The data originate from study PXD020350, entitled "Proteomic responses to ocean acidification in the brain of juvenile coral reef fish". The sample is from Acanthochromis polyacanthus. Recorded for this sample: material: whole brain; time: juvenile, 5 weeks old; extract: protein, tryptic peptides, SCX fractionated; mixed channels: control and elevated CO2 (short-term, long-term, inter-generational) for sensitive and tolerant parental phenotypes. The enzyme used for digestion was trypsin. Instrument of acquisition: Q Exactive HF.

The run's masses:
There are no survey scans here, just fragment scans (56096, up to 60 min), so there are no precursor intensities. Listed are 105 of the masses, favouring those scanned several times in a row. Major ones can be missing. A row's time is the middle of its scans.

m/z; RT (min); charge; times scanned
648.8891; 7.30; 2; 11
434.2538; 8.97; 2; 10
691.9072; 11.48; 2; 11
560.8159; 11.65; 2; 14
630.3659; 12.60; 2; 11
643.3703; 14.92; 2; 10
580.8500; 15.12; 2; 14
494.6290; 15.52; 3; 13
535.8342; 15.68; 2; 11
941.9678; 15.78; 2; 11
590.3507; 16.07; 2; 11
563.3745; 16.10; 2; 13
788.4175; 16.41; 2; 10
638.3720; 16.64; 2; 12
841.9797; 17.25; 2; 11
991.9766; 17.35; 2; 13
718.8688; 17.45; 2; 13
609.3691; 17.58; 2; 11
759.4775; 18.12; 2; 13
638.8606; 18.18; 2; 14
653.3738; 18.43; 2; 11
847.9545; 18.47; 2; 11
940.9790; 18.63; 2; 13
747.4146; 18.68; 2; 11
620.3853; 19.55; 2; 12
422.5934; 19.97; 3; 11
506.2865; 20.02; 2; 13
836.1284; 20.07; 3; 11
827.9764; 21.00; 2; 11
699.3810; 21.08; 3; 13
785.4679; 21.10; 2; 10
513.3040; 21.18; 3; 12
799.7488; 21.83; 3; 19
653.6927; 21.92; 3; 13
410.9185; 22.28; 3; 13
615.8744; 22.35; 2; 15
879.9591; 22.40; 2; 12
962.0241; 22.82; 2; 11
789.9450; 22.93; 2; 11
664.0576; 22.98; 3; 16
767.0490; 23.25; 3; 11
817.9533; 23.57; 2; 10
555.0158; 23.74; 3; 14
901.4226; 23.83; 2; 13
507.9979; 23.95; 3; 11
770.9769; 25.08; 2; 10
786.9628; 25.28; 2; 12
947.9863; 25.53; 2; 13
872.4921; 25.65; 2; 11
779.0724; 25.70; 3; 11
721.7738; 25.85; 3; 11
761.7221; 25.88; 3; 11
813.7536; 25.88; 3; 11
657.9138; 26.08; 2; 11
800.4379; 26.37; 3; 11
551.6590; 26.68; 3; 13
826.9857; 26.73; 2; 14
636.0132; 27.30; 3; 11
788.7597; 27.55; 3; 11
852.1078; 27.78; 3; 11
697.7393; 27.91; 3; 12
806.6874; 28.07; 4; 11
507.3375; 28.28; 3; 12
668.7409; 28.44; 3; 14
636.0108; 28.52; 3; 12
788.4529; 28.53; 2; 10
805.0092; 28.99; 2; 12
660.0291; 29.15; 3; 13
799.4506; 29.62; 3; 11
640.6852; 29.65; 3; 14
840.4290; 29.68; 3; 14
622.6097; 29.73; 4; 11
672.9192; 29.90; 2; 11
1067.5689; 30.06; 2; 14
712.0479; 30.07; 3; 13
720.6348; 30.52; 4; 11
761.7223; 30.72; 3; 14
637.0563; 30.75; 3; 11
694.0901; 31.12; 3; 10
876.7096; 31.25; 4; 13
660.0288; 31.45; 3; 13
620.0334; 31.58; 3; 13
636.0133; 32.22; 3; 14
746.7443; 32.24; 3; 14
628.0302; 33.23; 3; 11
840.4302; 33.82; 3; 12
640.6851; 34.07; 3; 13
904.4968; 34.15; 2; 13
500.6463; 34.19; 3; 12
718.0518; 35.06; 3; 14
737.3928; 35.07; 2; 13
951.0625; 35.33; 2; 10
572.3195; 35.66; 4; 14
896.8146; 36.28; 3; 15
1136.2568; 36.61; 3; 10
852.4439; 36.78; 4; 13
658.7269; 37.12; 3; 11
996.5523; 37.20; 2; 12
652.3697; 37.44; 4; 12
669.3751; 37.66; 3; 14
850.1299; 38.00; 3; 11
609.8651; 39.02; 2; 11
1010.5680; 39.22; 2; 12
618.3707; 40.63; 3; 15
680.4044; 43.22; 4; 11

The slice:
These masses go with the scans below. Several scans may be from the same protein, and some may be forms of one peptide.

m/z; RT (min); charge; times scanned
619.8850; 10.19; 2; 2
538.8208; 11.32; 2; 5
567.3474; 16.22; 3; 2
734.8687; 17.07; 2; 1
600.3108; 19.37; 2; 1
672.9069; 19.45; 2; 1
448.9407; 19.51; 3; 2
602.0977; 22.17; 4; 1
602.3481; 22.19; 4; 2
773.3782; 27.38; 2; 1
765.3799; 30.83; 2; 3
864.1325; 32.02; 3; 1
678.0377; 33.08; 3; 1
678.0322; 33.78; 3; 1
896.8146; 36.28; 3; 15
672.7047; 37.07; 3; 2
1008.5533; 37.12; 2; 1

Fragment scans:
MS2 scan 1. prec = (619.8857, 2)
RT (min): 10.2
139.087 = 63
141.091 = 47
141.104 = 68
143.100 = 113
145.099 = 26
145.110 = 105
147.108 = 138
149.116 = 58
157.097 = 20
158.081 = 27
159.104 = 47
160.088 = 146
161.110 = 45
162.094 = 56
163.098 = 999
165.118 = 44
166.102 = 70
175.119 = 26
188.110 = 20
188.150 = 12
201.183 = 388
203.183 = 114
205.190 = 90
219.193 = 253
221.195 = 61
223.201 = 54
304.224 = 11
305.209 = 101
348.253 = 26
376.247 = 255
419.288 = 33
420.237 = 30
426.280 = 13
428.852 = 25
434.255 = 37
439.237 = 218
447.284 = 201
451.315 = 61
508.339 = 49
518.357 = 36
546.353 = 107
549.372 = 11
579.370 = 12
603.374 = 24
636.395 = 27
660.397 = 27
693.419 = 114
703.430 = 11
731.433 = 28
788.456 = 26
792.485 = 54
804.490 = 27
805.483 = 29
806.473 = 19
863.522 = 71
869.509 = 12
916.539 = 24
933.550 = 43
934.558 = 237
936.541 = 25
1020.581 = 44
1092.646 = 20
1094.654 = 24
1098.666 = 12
Interpretation: [+304.2054]-AAVGGAGK[+304.2054]
Estimated confidence: 0.99
From: Brevican core protein-like (A0A3Q1FS67)
Peak annotations:
intact tag	305.209
a(1)	348.253
b(1)	376.247
a(2)	419.288
b(2)	447.284
y(1)	451.315
y(2)	508.339
a(3)	518.357
b(3)	546.353
y(3)	579.370
b(4)	603.374
y(4)	636.395
b(5)	660.397
y(5)	693.419
b(6)	731.433
b(7)	788.456
y(6)	792.485
y(7)	863.522

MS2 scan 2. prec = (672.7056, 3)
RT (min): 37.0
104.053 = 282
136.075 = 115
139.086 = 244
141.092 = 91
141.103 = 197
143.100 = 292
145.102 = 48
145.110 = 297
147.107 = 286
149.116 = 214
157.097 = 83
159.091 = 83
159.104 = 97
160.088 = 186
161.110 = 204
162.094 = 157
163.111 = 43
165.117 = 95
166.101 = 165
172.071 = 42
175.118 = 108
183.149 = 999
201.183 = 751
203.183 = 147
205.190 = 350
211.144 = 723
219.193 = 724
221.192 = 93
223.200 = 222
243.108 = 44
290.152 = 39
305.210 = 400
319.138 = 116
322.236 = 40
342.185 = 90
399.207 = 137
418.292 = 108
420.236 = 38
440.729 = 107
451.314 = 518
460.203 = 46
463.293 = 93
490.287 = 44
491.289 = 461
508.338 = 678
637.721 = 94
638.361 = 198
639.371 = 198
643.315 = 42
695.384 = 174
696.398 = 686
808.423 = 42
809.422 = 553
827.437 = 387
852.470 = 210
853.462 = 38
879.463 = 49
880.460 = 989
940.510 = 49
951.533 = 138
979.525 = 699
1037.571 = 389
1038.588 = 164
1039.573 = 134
Interpretation: [+304.2054]-WFGNAVPLMGMGK[+304.2054]
Estimated confidence: 0.99
From: NADH dehydrogenase [ubiquinone] 1 alpha subcomplex subunit 9, mitochondrial (A0A3Q1EFK6)
Peak annotations:
imm M	104.053
imm W	159.091
internal GN	172.071
internal PL-CO	183.149
internal PL	211.144
internal GNA	243.108
intact tag	305.210
internal FGN	319.138
internal PLM	342.185
internal PLMG	399.207
y(1)	451.314
a(1)	463.293
b(1)	491.289
y(2)	508.338
b(2)	638.361
y(3)	639.371
b(3)	695.384
y(4)	696.398
b(4)	809.422
y(5)	827.437
b(5)	880.460
y(6)	940.510
a(6)	951.533
b(6)	979.525
y(7)	1037.571

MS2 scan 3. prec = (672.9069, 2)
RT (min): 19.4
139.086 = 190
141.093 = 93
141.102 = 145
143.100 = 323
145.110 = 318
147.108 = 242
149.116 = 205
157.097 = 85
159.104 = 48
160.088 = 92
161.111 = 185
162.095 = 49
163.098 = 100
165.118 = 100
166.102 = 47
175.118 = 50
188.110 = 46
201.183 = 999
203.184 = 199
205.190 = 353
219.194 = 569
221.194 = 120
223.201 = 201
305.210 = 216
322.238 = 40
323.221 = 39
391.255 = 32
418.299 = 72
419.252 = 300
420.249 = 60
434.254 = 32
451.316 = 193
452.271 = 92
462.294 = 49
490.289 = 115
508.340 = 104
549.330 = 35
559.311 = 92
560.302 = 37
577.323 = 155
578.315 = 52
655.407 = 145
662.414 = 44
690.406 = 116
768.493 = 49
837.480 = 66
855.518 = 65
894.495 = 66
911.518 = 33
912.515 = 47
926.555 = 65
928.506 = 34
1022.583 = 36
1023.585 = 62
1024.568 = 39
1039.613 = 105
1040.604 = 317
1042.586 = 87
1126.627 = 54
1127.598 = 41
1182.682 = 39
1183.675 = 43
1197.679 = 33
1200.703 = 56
Interpretation: [+304.2054]-NASIFGK[+304.2054]
Estimated confidence: 0.99
From: Brevican core protein-like (A0A3Q1FS67)
Peak annotations:
intact tag	305.210
a(1)	391.255
b(1)	419.252
y(1)	451.316
a(2)	462.294
b(2)	490.289
y(2)	508.340
a(3)	549.330
b(3)-H2O	559.311
b(3)-NH3	560.302
b(3)	577.323
y(3)	655.407
a(4)	662.414
b(4)	690.406
y(4)	768.493
b(5)	837.480
y(5)	855.518
b(6)	894.495
y(6)	926.555

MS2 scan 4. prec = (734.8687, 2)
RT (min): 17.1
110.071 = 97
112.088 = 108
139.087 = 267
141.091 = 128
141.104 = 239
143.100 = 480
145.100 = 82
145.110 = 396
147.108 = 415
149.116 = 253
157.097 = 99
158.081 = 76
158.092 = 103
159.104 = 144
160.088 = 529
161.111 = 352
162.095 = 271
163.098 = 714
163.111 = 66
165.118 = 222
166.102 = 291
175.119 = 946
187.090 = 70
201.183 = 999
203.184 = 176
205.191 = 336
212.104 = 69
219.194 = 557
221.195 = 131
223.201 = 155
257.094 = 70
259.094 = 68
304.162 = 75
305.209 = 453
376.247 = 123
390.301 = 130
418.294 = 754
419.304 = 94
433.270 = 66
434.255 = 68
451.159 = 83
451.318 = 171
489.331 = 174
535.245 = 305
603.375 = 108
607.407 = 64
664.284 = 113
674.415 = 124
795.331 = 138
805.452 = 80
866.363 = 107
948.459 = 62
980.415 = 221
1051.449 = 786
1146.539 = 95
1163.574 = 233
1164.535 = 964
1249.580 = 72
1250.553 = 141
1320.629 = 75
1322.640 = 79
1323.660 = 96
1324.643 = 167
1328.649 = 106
Interpretation: [+304.2054]-IANAMEGSSER
Estimated confidence: 0.99
From: Poly(rC) binding protein 3 (A0A3Q1F9Q2)
Peak annotations:
imm R-NH3	112.088
y(1)-NH3	158.092
y(1)	175.119
y(2)	304.162
intact tag	305.209
a(1)	390.301
b(1)	418.294
b(2)	489.331
y(5)	535.245
b(3)	603.375
y(6)	664.284
b(4)	674.415
y(7)	795.331
b(5)	805.452
y(8)	866.363
y(9)	980.415
y(10)	1051.449

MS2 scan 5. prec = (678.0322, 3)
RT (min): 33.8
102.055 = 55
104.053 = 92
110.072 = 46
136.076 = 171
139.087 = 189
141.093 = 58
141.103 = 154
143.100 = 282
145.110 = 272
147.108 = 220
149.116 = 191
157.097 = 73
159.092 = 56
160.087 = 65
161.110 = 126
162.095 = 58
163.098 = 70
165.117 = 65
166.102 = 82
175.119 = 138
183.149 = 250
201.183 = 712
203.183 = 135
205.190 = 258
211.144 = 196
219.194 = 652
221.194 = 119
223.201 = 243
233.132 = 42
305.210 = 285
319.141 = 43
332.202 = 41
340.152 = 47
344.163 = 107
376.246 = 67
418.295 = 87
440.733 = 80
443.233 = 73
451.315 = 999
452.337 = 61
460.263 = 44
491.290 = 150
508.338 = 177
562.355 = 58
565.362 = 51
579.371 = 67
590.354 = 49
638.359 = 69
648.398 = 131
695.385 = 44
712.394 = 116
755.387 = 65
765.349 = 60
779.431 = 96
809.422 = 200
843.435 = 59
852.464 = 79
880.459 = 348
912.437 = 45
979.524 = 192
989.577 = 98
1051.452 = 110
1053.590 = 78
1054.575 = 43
Relative to scan 2, the neutral mass is about 15.98 Da heavier. Recurring here: that scan's b(1), b(2), b(3), b(4), b(5), b(6), y(1) and y(2). Moved by the same mass: scan 2's y(4) to 712.394, y(5) to 843.435.
Interpretation: [+304.2054]-WFGNAVPLMGM[+15.9949]GK[+304.2054]
Estimated confidence: 0.85
Could also be: something unlisted, 0.15
From: NADH dehydrogenase [ubiquinone] 1 alpha subcomplex subunit 9, mitochondrial (A0A3Q1EFK6)
Peak annotations:
imm M	104.053
imm W	159.092
intact tag	305.210
internal FGN	319.141
y(1)	451.315
b(1)	491.290
y(2)	508.338
b(2)	638.359
y(4)-CH4SO	648.398
b(3)	695.385
y(4)	712.394
y(5)-CH4SO	779.431
b(4)	809.422
y(5)	843.435
a(5)	852.464
b(5)	880.459
b(6)	979.524
y(7)-CH4SO	989.577

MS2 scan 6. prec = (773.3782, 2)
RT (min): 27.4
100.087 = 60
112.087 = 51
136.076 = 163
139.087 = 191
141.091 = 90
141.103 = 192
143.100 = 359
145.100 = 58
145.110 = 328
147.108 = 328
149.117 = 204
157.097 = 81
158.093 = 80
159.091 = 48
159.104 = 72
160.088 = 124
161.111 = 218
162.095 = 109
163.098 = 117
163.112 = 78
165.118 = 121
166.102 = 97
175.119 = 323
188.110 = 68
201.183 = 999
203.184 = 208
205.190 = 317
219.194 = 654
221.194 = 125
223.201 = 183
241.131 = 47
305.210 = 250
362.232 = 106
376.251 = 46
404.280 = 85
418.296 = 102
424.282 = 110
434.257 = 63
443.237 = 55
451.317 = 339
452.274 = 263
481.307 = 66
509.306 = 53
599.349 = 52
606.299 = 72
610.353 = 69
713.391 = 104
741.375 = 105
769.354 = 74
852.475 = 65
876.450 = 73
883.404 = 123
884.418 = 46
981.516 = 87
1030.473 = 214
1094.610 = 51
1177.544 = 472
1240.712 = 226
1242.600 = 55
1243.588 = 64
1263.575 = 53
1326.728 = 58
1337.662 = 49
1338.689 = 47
Interpretation: [+304.2054]-FFNYYANM[+15.9949]R
Estimated confidence: 0.90
From: NADH dehydrogenase [ubiquinone] 1 alpha subcomplex subunit 9, mitochondrial (A0A3Q1EFK6)
Peak annotations:
imm R-NH3	112.087
imm Y	136.076
y(1)-NH3	158.093
y(1)	175.119
intact tag	305.210
a(1)	424.282
y(4)-CH4SO	443.237
b(1)	452.274
b(2)	599.349
y(5)-CH4SO	606.299
b(3)	713.391
precursor-CH4SO(2+)	741.375
b(4)	876.450
y(7)-CH4SO	883.404
y(8)-CH4SO	1030.473

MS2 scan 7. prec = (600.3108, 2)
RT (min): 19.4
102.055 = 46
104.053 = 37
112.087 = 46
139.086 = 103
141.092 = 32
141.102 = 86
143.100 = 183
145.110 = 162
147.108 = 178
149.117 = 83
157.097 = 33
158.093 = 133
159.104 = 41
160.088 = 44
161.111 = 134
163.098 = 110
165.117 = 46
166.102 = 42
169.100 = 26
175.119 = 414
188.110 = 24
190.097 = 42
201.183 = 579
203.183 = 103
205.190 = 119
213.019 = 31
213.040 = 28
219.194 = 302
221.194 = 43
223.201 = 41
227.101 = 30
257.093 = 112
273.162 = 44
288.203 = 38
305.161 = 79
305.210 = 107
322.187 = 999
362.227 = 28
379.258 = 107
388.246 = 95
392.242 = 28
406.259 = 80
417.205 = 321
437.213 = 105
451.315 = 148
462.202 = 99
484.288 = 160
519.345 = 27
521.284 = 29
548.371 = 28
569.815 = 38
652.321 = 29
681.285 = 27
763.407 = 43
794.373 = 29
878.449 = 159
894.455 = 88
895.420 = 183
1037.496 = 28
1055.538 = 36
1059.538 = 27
Interpretation: [+304.2054]-TIEDDFR
Estimated confidence: 0.99
From: Brevican core protein-like (A0A3Q1FS67)
Peak annotations:
imm E	102.055
imm R-NH3	112.087
y(1)-NH3	158.093
y(1)	175.119
y(2)-NH3	305.161
y(2)	322.187
b(1)	406.259
y(3)	437.213
b(2)	519.345
y(5)	681.285
b(4)	763.407
y(6)	794.373
b(5)	878.449

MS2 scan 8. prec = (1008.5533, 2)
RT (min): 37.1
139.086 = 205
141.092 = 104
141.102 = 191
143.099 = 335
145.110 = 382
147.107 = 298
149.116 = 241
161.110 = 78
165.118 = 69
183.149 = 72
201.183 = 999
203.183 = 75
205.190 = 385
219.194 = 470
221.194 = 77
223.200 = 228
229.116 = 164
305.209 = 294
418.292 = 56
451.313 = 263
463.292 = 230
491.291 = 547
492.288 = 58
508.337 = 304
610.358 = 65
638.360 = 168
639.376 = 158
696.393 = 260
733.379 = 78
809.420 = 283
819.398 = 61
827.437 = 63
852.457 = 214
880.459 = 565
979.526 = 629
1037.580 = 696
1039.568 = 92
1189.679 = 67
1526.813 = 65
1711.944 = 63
Same neutral mass as scan 2, at another charge and at about the same time. Shared peaks include that scan's b(5), b(6), y(1), y(2), y(3), y(4), y(5) and y(7).
Interpretation: [+304.2054]-WFGNAVPLMGMGK[+304.2054]
Estimated confidence: 0.99
From: NADH dehydrogenase [ubiquinone] 1 alpha subcomplex subunit 9, mitochondrial (A0A3Q1EFK6)
Peak annotations:
intact tag	305.209
y(1)	451.313
a(1)	463.292
b(1)	491.291
y(2)	508.337
a(2)	610.358
b(2)	638.360
y(3)	639.376
y(4)	696.393
b(4)	809.420
y(5)	827.437
a(5)	852.457
b(5)	880.459
b(6)	979.526
y(7)	1037.580
b(8)	1189.679

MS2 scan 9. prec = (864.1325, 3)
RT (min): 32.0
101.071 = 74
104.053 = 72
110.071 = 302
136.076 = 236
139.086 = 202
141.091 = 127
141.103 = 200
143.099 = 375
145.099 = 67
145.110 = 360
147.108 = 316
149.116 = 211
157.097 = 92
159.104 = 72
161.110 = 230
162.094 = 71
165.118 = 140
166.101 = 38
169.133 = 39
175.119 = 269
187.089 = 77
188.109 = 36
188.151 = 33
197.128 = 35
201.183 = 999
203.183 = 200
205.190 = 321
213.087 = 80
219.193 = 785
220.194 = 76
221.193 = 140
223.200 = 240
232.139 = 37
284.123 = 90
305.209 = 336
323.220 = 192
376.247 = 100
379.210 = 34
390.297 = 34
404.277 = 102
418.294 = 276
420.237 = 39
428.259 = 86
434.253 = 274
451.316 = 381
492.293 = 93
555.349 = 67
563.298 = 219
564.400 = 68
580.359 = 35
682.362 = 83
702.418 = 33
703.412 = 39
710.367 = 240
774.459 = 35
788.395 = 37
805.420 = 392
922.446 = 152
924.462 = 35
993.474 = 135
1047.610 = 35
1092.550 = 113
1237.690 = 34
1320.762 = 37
Interpretation: [+304.2054]-EEFPDAVIM[+15.9949]K[+304.2054]PSELFGR at M+1
Estimated confidence: 0.99
From: NADH dehydrogenase [ubiquinone] 1 alpha subcomplex subunit 9, mitochondrial (A0A3Q1EFK6)
Peak annotations:
imm M	104.053
y(1)	175.119
y(2)	232.139
internal PDA	284.123
y(3)	379.210
b(1)	434.253
y(4)	492.293
b(2)	563.298
b(3)	710.367
y(7)-NH3	788.395
y(7)	805.420
b(5)	922.446
b(6)	993.474
b(7)	1092.550
y(9)-CH4SO	1320.762

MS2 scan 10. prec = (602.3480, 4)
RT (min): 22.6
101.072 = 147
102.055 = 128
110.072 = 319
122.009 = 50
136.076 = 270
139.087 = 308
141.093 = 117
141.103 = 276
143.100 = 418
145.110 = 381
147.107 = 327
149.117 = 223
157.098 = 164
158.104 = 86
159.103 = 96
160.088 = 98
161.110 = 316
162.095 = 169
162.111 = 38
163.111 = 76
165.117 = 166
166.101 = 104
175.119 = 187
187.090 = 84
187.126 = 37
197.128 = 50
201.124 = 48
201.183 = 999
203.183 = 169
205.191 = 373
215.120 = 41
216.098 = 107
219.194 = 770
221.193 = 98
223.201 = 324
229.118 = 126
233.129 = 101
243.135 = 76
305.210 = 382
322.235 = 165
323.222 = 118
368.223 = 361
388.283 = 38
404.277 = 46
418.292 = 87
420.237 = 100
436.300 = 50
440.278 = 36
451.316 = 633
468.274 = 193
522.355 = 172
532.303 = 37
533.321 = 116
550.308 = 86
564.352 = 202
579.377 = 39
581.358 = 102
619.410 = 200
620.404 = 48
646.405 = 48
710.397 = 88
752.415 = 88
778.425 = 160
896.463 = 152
Interpretation: [+304.2054]-YLEADLDETK[+304.2054]PAK[+304.2054] at M+1
Estimated confidence: 0.99
From: NADH dehydrogenase [ubiquinone] 1 alpha subcomplex subunit 9, mitochondrial (A0A3Q1EFK6)
Peak annotations:
imm E	102.055
imm Y	136.076
intact tag	305.210
a(1)	440.278
y(1)	451.316
b(1)	468.274
y(2)	522.355
b(2)	581.358
y(3)	619.410
b(3)	710.397
b(5)	896.463

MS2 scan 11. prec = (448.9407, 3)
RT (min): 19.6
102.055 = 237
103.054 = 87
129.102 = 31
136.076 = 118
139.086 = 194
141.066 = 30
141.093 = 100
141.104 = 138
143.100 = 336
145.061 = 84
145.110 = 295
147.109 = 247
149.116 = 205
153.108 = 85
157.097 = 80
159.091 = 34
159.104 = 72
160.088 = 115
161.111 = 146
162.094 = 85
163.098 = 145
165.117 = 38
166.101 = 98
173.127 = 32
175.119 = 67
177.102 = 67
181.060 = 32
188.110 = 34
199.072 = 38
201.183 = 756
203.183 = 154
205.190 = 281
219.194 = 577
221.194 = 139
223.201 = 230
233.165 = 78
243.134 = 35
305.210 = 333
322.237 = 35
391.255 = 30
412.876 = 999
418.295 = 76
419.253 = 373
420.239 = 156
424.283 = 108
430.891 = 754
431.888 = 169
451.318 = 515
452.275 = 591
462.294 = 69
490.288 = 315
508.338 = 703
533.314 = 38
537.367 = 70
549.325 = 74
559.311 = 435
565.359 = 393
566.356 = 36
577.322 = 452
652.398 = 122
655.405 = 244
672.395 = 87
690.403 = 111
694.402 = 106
Same neutral mass as scan 3, in a different charge state and at about the same time. The peaks in common include that scan's b(1), b(2), b(3), b(4), y(1), y(2) and y(3).
Interpretation: [+304.2054]-NASIFGK[+304.2054]
Estimated confidence: 0.99
From: Brevican core protein-like (A0A3Q1FS67)
Peak annotations:
intact tag	305.210
a(1)	391.255
b(1)	419.253
y(1)	451.318
a(2)	462.294
b(2)	490.288
y(2)	508.338
a(3)	549.325
b(3)-H2O	559.311
b(3)	577.322
y(3)	655.405
b(4)-H2O	672.395
b(4)	690.403

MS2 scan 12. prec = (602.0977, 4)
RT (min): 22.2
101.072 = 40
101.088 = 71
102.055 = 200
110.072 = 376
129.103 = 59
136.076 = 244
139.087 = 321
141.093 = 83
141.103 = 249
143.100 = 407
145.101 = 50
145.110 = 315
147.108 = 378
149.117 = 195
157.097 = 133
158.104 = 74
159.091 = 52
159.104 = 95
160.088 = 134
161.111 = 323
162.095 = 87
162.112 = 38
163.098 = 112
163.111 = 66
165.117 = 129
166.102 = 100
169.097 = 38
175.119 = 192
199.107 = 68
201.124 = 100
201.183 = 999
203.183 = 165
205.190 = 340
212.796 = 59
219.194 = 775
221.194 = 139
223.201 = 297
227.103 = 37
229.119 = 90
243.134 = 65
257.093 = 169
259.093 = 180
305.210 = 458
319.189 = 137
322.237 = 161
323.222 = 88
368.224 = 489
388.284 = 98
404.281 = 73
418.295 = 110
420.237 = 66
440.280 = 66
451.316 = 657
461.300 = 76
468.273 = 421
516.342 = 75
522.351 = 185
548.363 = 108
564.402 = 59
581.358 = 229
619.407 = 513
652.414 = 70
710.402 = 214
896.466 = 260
Interpretation: [+304.2054]-YLEADLDETK[+304.2054]PAK[+304.2054]
Estimated confidence: 0.99
From: NADH dehydrogenase [ubiquinone] 1 alpha subcomplex subunit 9, mitochondrial (A0A3Q1EFK6)
Peak annotations:
imm E	102.055
imm Y	136.076
intact tag	305.210
a(1)	440.280
y(1)	451.316
b(1)	468.273
y(2)	522.351
b(2)	581.358
y(3)	619.407
b(3)	710.402
b(5)	896.466

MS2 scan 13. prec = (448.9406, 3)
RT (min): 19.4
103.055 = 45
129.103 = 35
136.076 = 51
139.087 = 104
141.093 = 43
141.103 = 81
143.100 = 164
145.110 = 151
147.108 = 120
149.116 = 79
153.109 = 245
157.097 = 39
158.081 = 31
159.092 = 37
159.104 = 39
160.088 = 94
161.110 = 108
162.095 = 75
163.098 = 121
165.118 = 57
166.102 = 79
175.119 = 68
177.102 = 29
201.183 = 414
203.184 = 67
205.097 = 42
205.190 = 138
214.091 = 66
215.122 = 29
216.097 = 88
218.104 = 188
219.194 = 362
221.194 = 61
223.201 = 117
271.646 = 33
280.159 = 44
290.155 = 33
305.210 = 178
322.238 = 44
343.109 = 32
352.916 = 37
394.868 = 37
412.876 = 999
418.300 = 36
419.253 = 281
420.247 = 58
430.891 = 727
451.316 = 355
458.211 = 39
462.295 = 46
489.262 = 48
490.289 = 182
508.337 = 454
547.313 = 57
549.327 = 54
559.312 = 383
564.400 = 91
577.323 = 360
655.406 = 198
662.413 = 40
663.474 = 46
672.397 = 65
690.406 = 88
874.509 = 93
Same precursor as scan 11 and at about the same time. Recurring here: scan 11's b(1), b(2), b(3), b(4), y(1), y(2) and y(3).
Interpretation: [+304.2054]-NASIFGK[+304.2054]
Estimated confidence: 0.99
From: Brevican core protein-like (A0A3Q1FS67)
Peak annotations:
intact tag	305.210
b(1)	419.253
y(1)	451.316
a(2)	462.295
b(2)	490.289
y(2)	508.337
a(3)	549.327
b(3)-H2O	559.312
b(3)	577.323
y(3)	655.406
a(4)	662.413
b(4)-H2O	672.397
b(4)	690.406

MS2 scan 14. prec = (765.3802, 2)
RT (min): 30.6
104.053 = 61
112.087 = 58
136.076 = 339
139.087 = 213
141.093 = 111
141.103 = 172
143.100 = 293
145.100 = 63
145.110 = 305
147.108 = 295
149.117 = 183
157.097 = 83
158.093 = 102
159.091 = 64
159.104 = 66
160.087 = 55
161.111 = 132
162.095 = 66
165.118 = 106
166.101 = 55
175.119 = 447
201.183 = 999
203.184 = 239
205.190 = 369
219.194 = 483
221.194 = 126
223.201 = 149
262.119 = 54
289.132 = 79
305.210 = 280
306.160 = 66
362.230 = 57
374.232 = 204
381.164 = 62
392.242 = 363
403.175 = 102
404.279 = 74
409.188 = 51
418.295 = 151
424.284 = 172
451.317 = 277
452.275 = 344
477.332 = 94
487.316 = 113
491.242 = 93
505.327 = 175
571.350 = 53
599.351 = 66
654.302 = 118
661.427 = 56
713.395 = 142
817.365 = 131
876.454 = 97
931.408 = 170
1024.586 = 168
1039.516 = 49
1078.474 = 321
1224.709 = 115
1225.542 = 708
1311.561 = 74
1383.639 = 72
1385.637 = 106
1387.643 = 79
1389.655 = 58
Against scan 6, this peptide measures about 16.00 Da lighter. Recurring here: scan 6's b(1), b(2), b(3), b(4) and y(1).
Interpretation: [+304.2054]-FFNYYANMR
Estimated confidence: 0.99
From: NADH dehydrogenase [ubiquinone] 1 alpha subcomplex subunit 9, mitochondrial (A0A3Q1EFK6)
Peak annotations:
imm M	104.053
imm R-NH3	112.087
imm Y	136.076
y(1)-NH3	158.093
y(1)	175.119
y(2)-NH3	289.132
intact tag	305.210
y(2)	306.160
y(3)-NH3	403.175
y(6)(2+)	409.188
a(1)	424.284
b(1)	452.275
y(4)	491.242
a(2)	571.350
b(2)	599.351
y(5)	654.302
b(3)	713.395
y(6)	817.365
b(4)	876.454
y(7)	931.408
b(5)	1039.516
y(8)	1078.474

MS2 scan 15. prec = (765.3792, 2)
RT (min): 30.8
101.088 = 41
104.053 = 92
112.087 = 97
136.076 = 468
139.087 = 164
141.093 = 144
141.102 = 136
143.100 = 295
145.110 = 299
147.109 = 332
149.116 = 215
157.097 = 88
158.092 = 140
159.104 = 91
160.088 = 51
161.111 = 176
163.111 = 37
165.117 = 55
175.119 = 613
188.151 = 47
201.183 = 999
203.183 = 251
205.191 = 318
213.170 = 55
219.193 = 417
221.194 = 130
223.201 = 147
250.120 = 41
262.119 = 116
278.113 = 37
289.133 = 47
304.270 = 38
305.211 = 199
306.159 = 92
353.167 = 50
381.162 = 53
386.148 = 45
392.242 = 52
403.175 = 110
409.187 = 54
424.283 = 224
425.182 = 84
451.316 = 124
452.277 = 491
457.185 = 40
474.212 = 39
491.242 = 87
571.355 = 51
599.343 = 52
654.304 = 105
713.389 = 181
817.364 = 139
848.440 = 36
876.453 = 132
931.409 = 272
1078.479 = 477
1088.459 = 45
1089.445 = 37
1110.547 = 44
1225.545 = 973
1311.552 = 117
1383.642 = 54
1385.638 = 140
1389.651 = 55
The same precursor as scan 14 and at about the same time. Recurring here: that scan's y(1), y(2), y(4), y(5), y(6), y(6)(2+), y(7) and y(8).
Interpretation: [+304.2054]-FFNYYANMR
Estimated confidence: 0.99
From: NADH dehydrogenase [ubiquinone] 1 alpha subcomplex subunit 9, mitochondrial (A0A3Q1EFK6)
Peak annotations:
imm M	104.053
imm R-NH3	112.087
imm Y	136.076
y(1)-NH3	158.092
y(1)	175.119
y(2)-NH3	289.133
intact tag	305.211
y(2)	306.159
y(3)-NH3	403.175
y(6)(2+)	409.187
a(1)	424.283
internal FNY	425.182
b(1)	452.277
y(4)-NH3	474.212
y(4)	491.242
a(2)	571.355
b(2)	599.343
y(5)	654.304
b(3)	713.389
y(6)	817.364
b(4)	876.453
y(7)	931.409
y(8)	1078.479
b(6)	1110.547

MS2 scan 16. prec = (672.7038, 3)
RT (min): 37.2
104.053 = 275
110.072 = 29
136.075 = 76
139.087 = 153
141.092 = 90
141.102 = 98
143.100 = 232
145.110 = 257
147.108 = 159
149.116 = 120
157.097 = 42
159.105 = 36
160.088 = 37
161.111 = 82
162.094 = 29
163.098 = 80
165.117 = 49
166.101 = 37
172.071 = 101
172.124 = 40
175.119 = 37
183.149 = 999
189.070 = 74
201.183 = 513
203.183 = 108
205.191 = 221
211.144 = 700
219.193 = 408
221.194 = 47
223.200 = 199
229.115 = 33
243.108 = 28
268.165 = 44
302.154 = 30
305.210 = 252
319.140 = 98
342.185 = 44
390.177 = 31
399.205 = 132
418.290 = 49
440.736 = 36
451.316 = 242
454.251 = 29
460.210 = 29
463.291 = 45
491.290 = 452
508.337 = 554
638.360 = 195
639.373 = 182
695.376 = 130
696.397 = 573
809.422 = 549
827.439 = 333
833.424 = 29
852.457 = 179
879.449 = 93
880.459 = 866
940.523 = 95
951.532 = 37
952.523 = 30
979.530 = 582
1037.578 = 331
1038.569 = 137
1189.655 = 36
The same neutral mass as scan 8, in a different charge state and at about the same time. Shared peaks include scan 8's b(6), b(8), y(1), y(2), y(3), y(4), y(5) and y(7).
Interpretation: [+304.2054]-WFGNAVPLMGMGK[+304.2054]
Estimated confidence: 0.99
From: NADH dehydrogenase [ubiquinone] 1 alpha subcomplex subunit 9, mitochondrial (A0A3Q1EFK6)
Peak annotations:
imm M	104.053
internal GN	172.071
internal PL-CO	183.149
internal MG	189.070
internal PL	211.144
internal GNA	243.108
internal AVP	268.165
internal LMG	302.154
intact tag	305.210
internal FGN	319.140
internal PLM	342.185
internal FGNA	390.177
internal PLMG	399.205
y(1)	451.316
a(1)	463.291
b(1)	491.290
y(2)	508.337
b(2)	638.360
y(3)	639.373
b(3)	695.376
y(4)	696.397
b(4)	809.422
y(5)	827.439
b(5)	880.459
y(6)	940.523
a(6)	951.532
b(6)	979.530
y(7)	1037.578
b(8)	1189.655

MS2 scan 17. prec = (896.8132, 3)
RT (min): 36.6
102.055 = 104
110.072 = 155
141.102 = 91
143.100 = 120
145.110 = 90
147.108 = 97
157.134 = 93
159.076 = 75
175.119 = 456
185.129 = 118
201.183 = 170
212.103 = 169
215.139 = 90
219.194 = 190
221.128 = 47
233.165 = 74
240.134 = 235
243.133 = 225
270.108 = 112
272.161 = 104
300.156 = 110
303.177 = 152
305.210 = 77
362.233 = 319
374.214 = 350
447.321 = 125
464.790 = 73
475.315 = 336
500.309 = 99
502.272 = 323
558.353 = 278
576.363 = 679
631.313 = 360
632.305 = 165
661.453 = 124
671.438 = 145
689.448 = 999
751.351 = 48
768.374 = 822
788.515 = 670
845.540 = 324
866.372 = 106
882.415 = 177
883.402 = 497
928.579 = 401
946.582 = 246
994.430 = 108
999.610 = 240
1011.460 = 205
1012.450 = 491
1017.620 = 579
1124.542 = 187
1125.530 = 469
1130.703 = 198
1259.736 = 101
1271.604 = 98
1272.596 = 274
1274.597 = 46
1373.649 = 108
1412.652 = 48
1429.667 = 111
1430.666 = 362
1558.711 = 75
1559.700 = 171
Interpretation: unknown

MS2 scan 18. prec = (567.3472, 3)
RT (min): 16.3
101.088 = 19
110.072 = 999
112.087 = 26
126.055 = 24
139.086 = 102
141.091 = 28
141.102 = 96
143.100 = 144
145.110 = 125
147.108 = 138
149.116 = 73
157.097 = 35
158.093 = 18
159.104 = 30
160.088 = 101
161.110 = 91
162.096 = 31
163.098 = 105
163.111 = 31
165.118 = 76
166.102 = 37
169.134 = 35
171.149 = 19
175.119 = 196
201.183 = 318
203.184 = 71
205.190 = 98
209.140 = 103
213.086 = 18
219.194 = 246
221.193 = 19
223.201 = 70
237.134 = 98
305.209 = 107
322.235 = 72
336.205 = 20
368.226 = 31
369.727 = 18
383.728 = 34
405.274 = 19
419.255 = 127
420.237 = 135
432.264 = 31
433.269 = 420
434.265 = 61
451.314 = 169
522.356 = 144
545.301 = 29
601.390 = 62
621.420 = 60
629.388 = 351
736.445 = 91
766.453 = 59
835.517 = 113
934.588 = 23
Interpretation: [+304.2054]-QPVHVVDVAK[+304.2054]
Estimated confidence: 0.99
From: NADH dehydrogenase [ubiquinone] 1 alpha subcomplex subunit 9, mitochondrial (A0A3Q1EFK6)
Peak annotations:
imm H	110.072
internal VH-CO	209.140
internal VH	237.134
intact tag	305.209
b(4)(2+)	383.728
a(1)	405.274
b(1)	433.269
y(1)	451.314
y(2)	522.356
a(3)	601.390
y(3)	621.420
b(3)	629.388
y(4)	736.445
b(4)	766.453
y(5)	835.517
y(6)	934.588

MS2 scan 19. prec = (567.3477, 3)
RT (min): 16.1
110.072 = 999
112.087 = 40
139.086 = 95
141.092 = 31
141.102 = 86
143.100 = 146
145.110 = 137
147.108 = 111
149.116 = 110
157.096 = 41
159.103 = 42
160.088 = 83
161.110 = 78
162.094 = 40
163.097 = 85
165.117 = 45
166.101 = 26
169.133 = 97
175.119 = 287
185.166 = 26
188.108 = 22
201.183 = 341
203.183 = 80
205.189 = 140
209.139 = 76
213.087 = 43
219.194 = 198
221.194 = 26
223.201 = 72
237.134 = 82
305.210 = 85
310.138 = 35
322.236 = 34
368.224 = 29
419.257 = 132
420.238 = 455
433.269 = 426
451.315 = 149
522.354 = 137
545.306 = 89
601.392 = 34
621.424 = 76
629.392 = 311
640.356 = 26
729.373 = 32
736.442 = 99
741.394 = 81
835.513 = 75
Same precursor as scan 18 and at about the same time. Recurring here: scan 18's b(1), b(3), y(1), y(2), y(3), y(4) and y(5).
Interpretation: [+304.2054]-QPVHVVDVAK[+304.2054]
Estimated confidence: 0.99
From: NADH dehydrogenase [ubiquinone] 1 alpha subcomplex subunit 9, mitochondrial (A0A3Q1EFK6)
Peak annotations:
imm H	110.072
intact tag	305.210
b(1)	433.269
y(1)	451.315
y(2)	522.354
a(3)	601.392
y(3)	621.424
b(3)	629.392
y(4)	736.442
y(5)	835.513

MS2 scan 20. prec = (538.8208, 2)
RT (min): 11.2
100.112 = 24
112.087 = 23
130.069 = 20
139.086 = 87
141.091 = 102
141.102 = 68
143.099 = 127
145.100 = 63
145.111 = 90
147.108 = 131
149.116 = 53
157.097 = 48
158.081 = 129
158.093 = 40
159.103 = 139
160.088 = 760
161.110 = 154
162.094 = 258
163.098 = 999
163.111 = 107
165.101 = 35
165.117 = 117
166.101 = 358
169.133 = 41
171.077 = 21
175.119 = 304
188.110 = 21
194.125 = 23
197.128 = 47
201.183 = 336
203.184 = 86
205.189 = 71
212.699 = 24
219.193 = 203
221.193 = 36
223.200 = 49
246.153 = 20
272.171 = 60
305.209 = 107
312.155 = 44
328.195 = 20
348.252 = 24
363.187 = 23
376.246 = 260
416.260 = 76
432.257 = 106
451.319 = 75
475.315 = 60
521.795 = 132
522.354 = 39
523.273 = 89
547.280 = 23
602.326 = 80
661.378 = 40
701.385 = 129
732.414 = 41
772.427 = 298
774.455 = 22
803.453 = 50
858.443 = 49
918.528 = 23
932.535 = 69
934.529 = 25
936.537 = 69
Interpretation: [+304.2054]-AVGEAAVR
Estimated confidence: 0.99
From: NADH dehydrogenase [ubiquinone] 1 alpha subcomplex subunit 9, mitochondrial (A0A3Q1EFK6)
Peak annotations:
imm R-NH3	112.087
y(1)-NH3	158.093
y(1)	175.119
intact tag	305.209
y(3)-NH3	328.195
a(1)	348.252
b(1)	376.246
y(4)	416.260
b(2)	475.315
y(6)	602.326
b(4)	661.378
y(7)	701.385
b(5)	732.414
b(6)	803.453

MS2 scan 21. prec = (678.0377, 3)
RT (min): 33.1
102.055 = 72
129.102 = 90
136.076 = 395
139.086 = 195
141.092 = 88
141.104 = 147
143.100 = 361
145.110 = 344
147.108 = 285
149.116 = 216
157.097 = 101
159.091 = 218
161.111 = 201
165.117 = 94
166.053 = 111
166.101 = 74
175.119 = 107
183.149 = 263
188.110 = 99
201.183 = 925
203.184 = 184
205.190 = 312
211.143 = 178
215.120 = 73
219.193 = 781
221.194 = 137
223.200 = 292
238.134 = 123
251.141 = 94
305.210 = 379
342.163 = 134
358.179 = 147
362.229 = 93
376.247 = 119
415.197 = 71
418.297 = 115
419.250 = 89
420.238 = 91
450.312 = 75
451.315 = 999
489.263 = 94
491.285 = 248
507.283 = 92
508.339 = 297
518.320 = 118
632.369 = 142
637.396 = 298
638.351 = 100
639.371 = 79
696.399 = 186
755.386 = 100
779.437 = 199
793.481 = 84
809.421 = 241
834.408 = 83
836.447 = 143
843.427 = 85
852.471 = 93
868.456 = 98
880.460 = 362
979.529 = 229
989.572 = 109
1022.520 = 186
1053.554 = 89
The same precursor as scan 5. A modification may sit on another residue here, which would move the fragments between the two sites. Shared peaks include that scan's b(1), b(2), b(4), b(5), b(6), y(1), y(2) and y(5).
Interpretation: [+304.2054]-WFGNAVPLM[+15.9949]GMGK[+304.2054]
Estimated confidence: 0.99
From: NADH dehydrogenase [ubiquinone] 1 alpha subcomplex subunit 9, mitochondrial (A0A3Q1EFK6)
Peak annotations:
imm W	159.091
intact tag	305.210
internal PLM[+15.9949]	358.179
internal PLM[+15.9949]G	415.197
y(1)	451.315
b(1)	491.285
y(2)	508.339
b(2)	638.351
y(3)	639.371
y(4)	696.399
y(5)-CH4SO	779.437
b(4)	809.421
y(5)	843.427
b(5)	880.460
b(6)	979.529
y(7)-CH4SO	989.572
y(7)	1053.554

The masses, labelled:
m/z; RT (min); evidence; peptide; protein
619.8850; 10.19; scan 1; [+304.2054]-AAVGGAGK[+304.2054]; Brevican core protein-like (A0A3Q1FS67)
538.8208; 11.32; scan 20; [+304.2054]-AVGEAAVR; NADH dehydrogenase [ubiquinone] 1 alpha subcomplex subunit 9, mitochondrial (A0A3Q1EFK6)
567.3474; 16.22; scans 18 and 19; [+304.2054]-QPVHVVDVAK[+304.2054]; NADH dehydrogenase [ubiquinone] 1 alpha subcomplex subunit 9, mitochondrial (A0A3Q1EFK6)
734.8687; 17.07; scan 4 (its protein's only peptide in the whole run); [+304.2054]-IANAMEGSSER; Poly(rC) binding protein 3 (A0A3Q1F9Q2) (rests on one peptide)
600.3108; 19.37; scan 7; [+304.2054]-TIEDDFR; Brevican core protein-like (A0A3Q1FS67)
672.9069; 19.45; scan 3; [+304.2054]-NASIFGK[+304.2054]; Brevican core protein-like (A0A3Q1FS67)
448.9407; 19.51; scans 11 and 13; [+304.2054]-NASIFGK[+304.2054]; Brevican core protein-like (A0A3Q1FS67)
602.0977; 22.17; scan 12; [+304.2054]-YLEADLDETK[+304.2054]PAK[+304.2054]; NADH dehydrogenase [ubiquinone] 1 alpha subcomplex subunit 9, mitochondrial (A0A3Q1EFK6)
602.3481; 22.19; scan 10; [+304.2054]-YLEADLDETK[+304.2054]PAK[+304.2054] at M+1; NADH dehydrogenase [ubiquinone] 1 alpha subcomplex subunit 9, mitochondrial (A0A3Q1EFK6)
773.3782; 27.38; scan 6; [+304.2054]-FFNYYANM[+15.9949]R; NADH dehydrogenase [ubiquinone] 1 alpha subcomplex subunit 9, mitochondrial (A0A3Q1EFK6)
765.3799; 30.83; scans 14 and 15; [+304.2054]-FFNYYANMR; NADH dehydrogenase [ubiquinone] 1 alpha subcomplex subunit 9, mitochondrial (A0A3Q1EFK6)
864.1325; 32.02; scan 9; [+304.2054]-EEFPDAVIM[+15.9949]K[+304.2054]PSELFGR at M+1; NADH dehydrogenase [ubiquinone] 1 alpha subcomplex subunit 9, mitochondrial (A0A3Q1EFK6)
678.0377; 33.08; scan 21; [+304.2054]-WFGNAVPLM[+15.9949]GMGK[+304.2054]; NADH dehydrogenase [ubiquinone] 1 alpha subcomplex subunit 9, mitochondrial (A0A3Q1EFK6)
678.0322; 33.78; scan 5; [+304.2054]-WFGNAVPLMGM[+15.9949]GK[+304.2054]; NADH dehydrogenase [ubiquinone] 1 alpha subcomplex subunit 9, mitochondrial (A0A3Q1EFK6)
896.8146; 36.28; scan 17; unlabelled; -
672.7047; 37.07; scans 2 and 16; [+304.2054]-WFGNAVPLMGMGK[+304.2054]; NADH dehydrogenase [ubiquinone] 1 alpha subcomplex subunit 9, mitochondrial (A0A3Q1EFK6)
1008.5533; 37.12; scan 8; [+304.2054]-WFGNAVPLMGMGK[+304.2054]; NADH dehydrogenase [ubiquinone] 1 alpha subcomplex subunit 9, mitochondrial (A0A3Q1EFK6)

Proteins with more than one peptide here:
- Scans 1, 3, 7, 11 and 13: 3 peptides of Brevican core protein-like (A0A3Q1FS67). These scans cover residues 1098-1105, 1211-1217 and 1283-1289 of its 1373 residues.
- Scans 2, 5, 6, 8, 9, 10, 12, 14, 15, 16, 18, 19, 20 and 21: 6 peptides of NADH dehydrogenase [ubiquinone] 1 alpha subcomplex subunit 9, mitochondrial (A0A3Q1EFK6). These scans cover residues 188-212, 216-237, 242-251 and 365-377 of its 381 residues.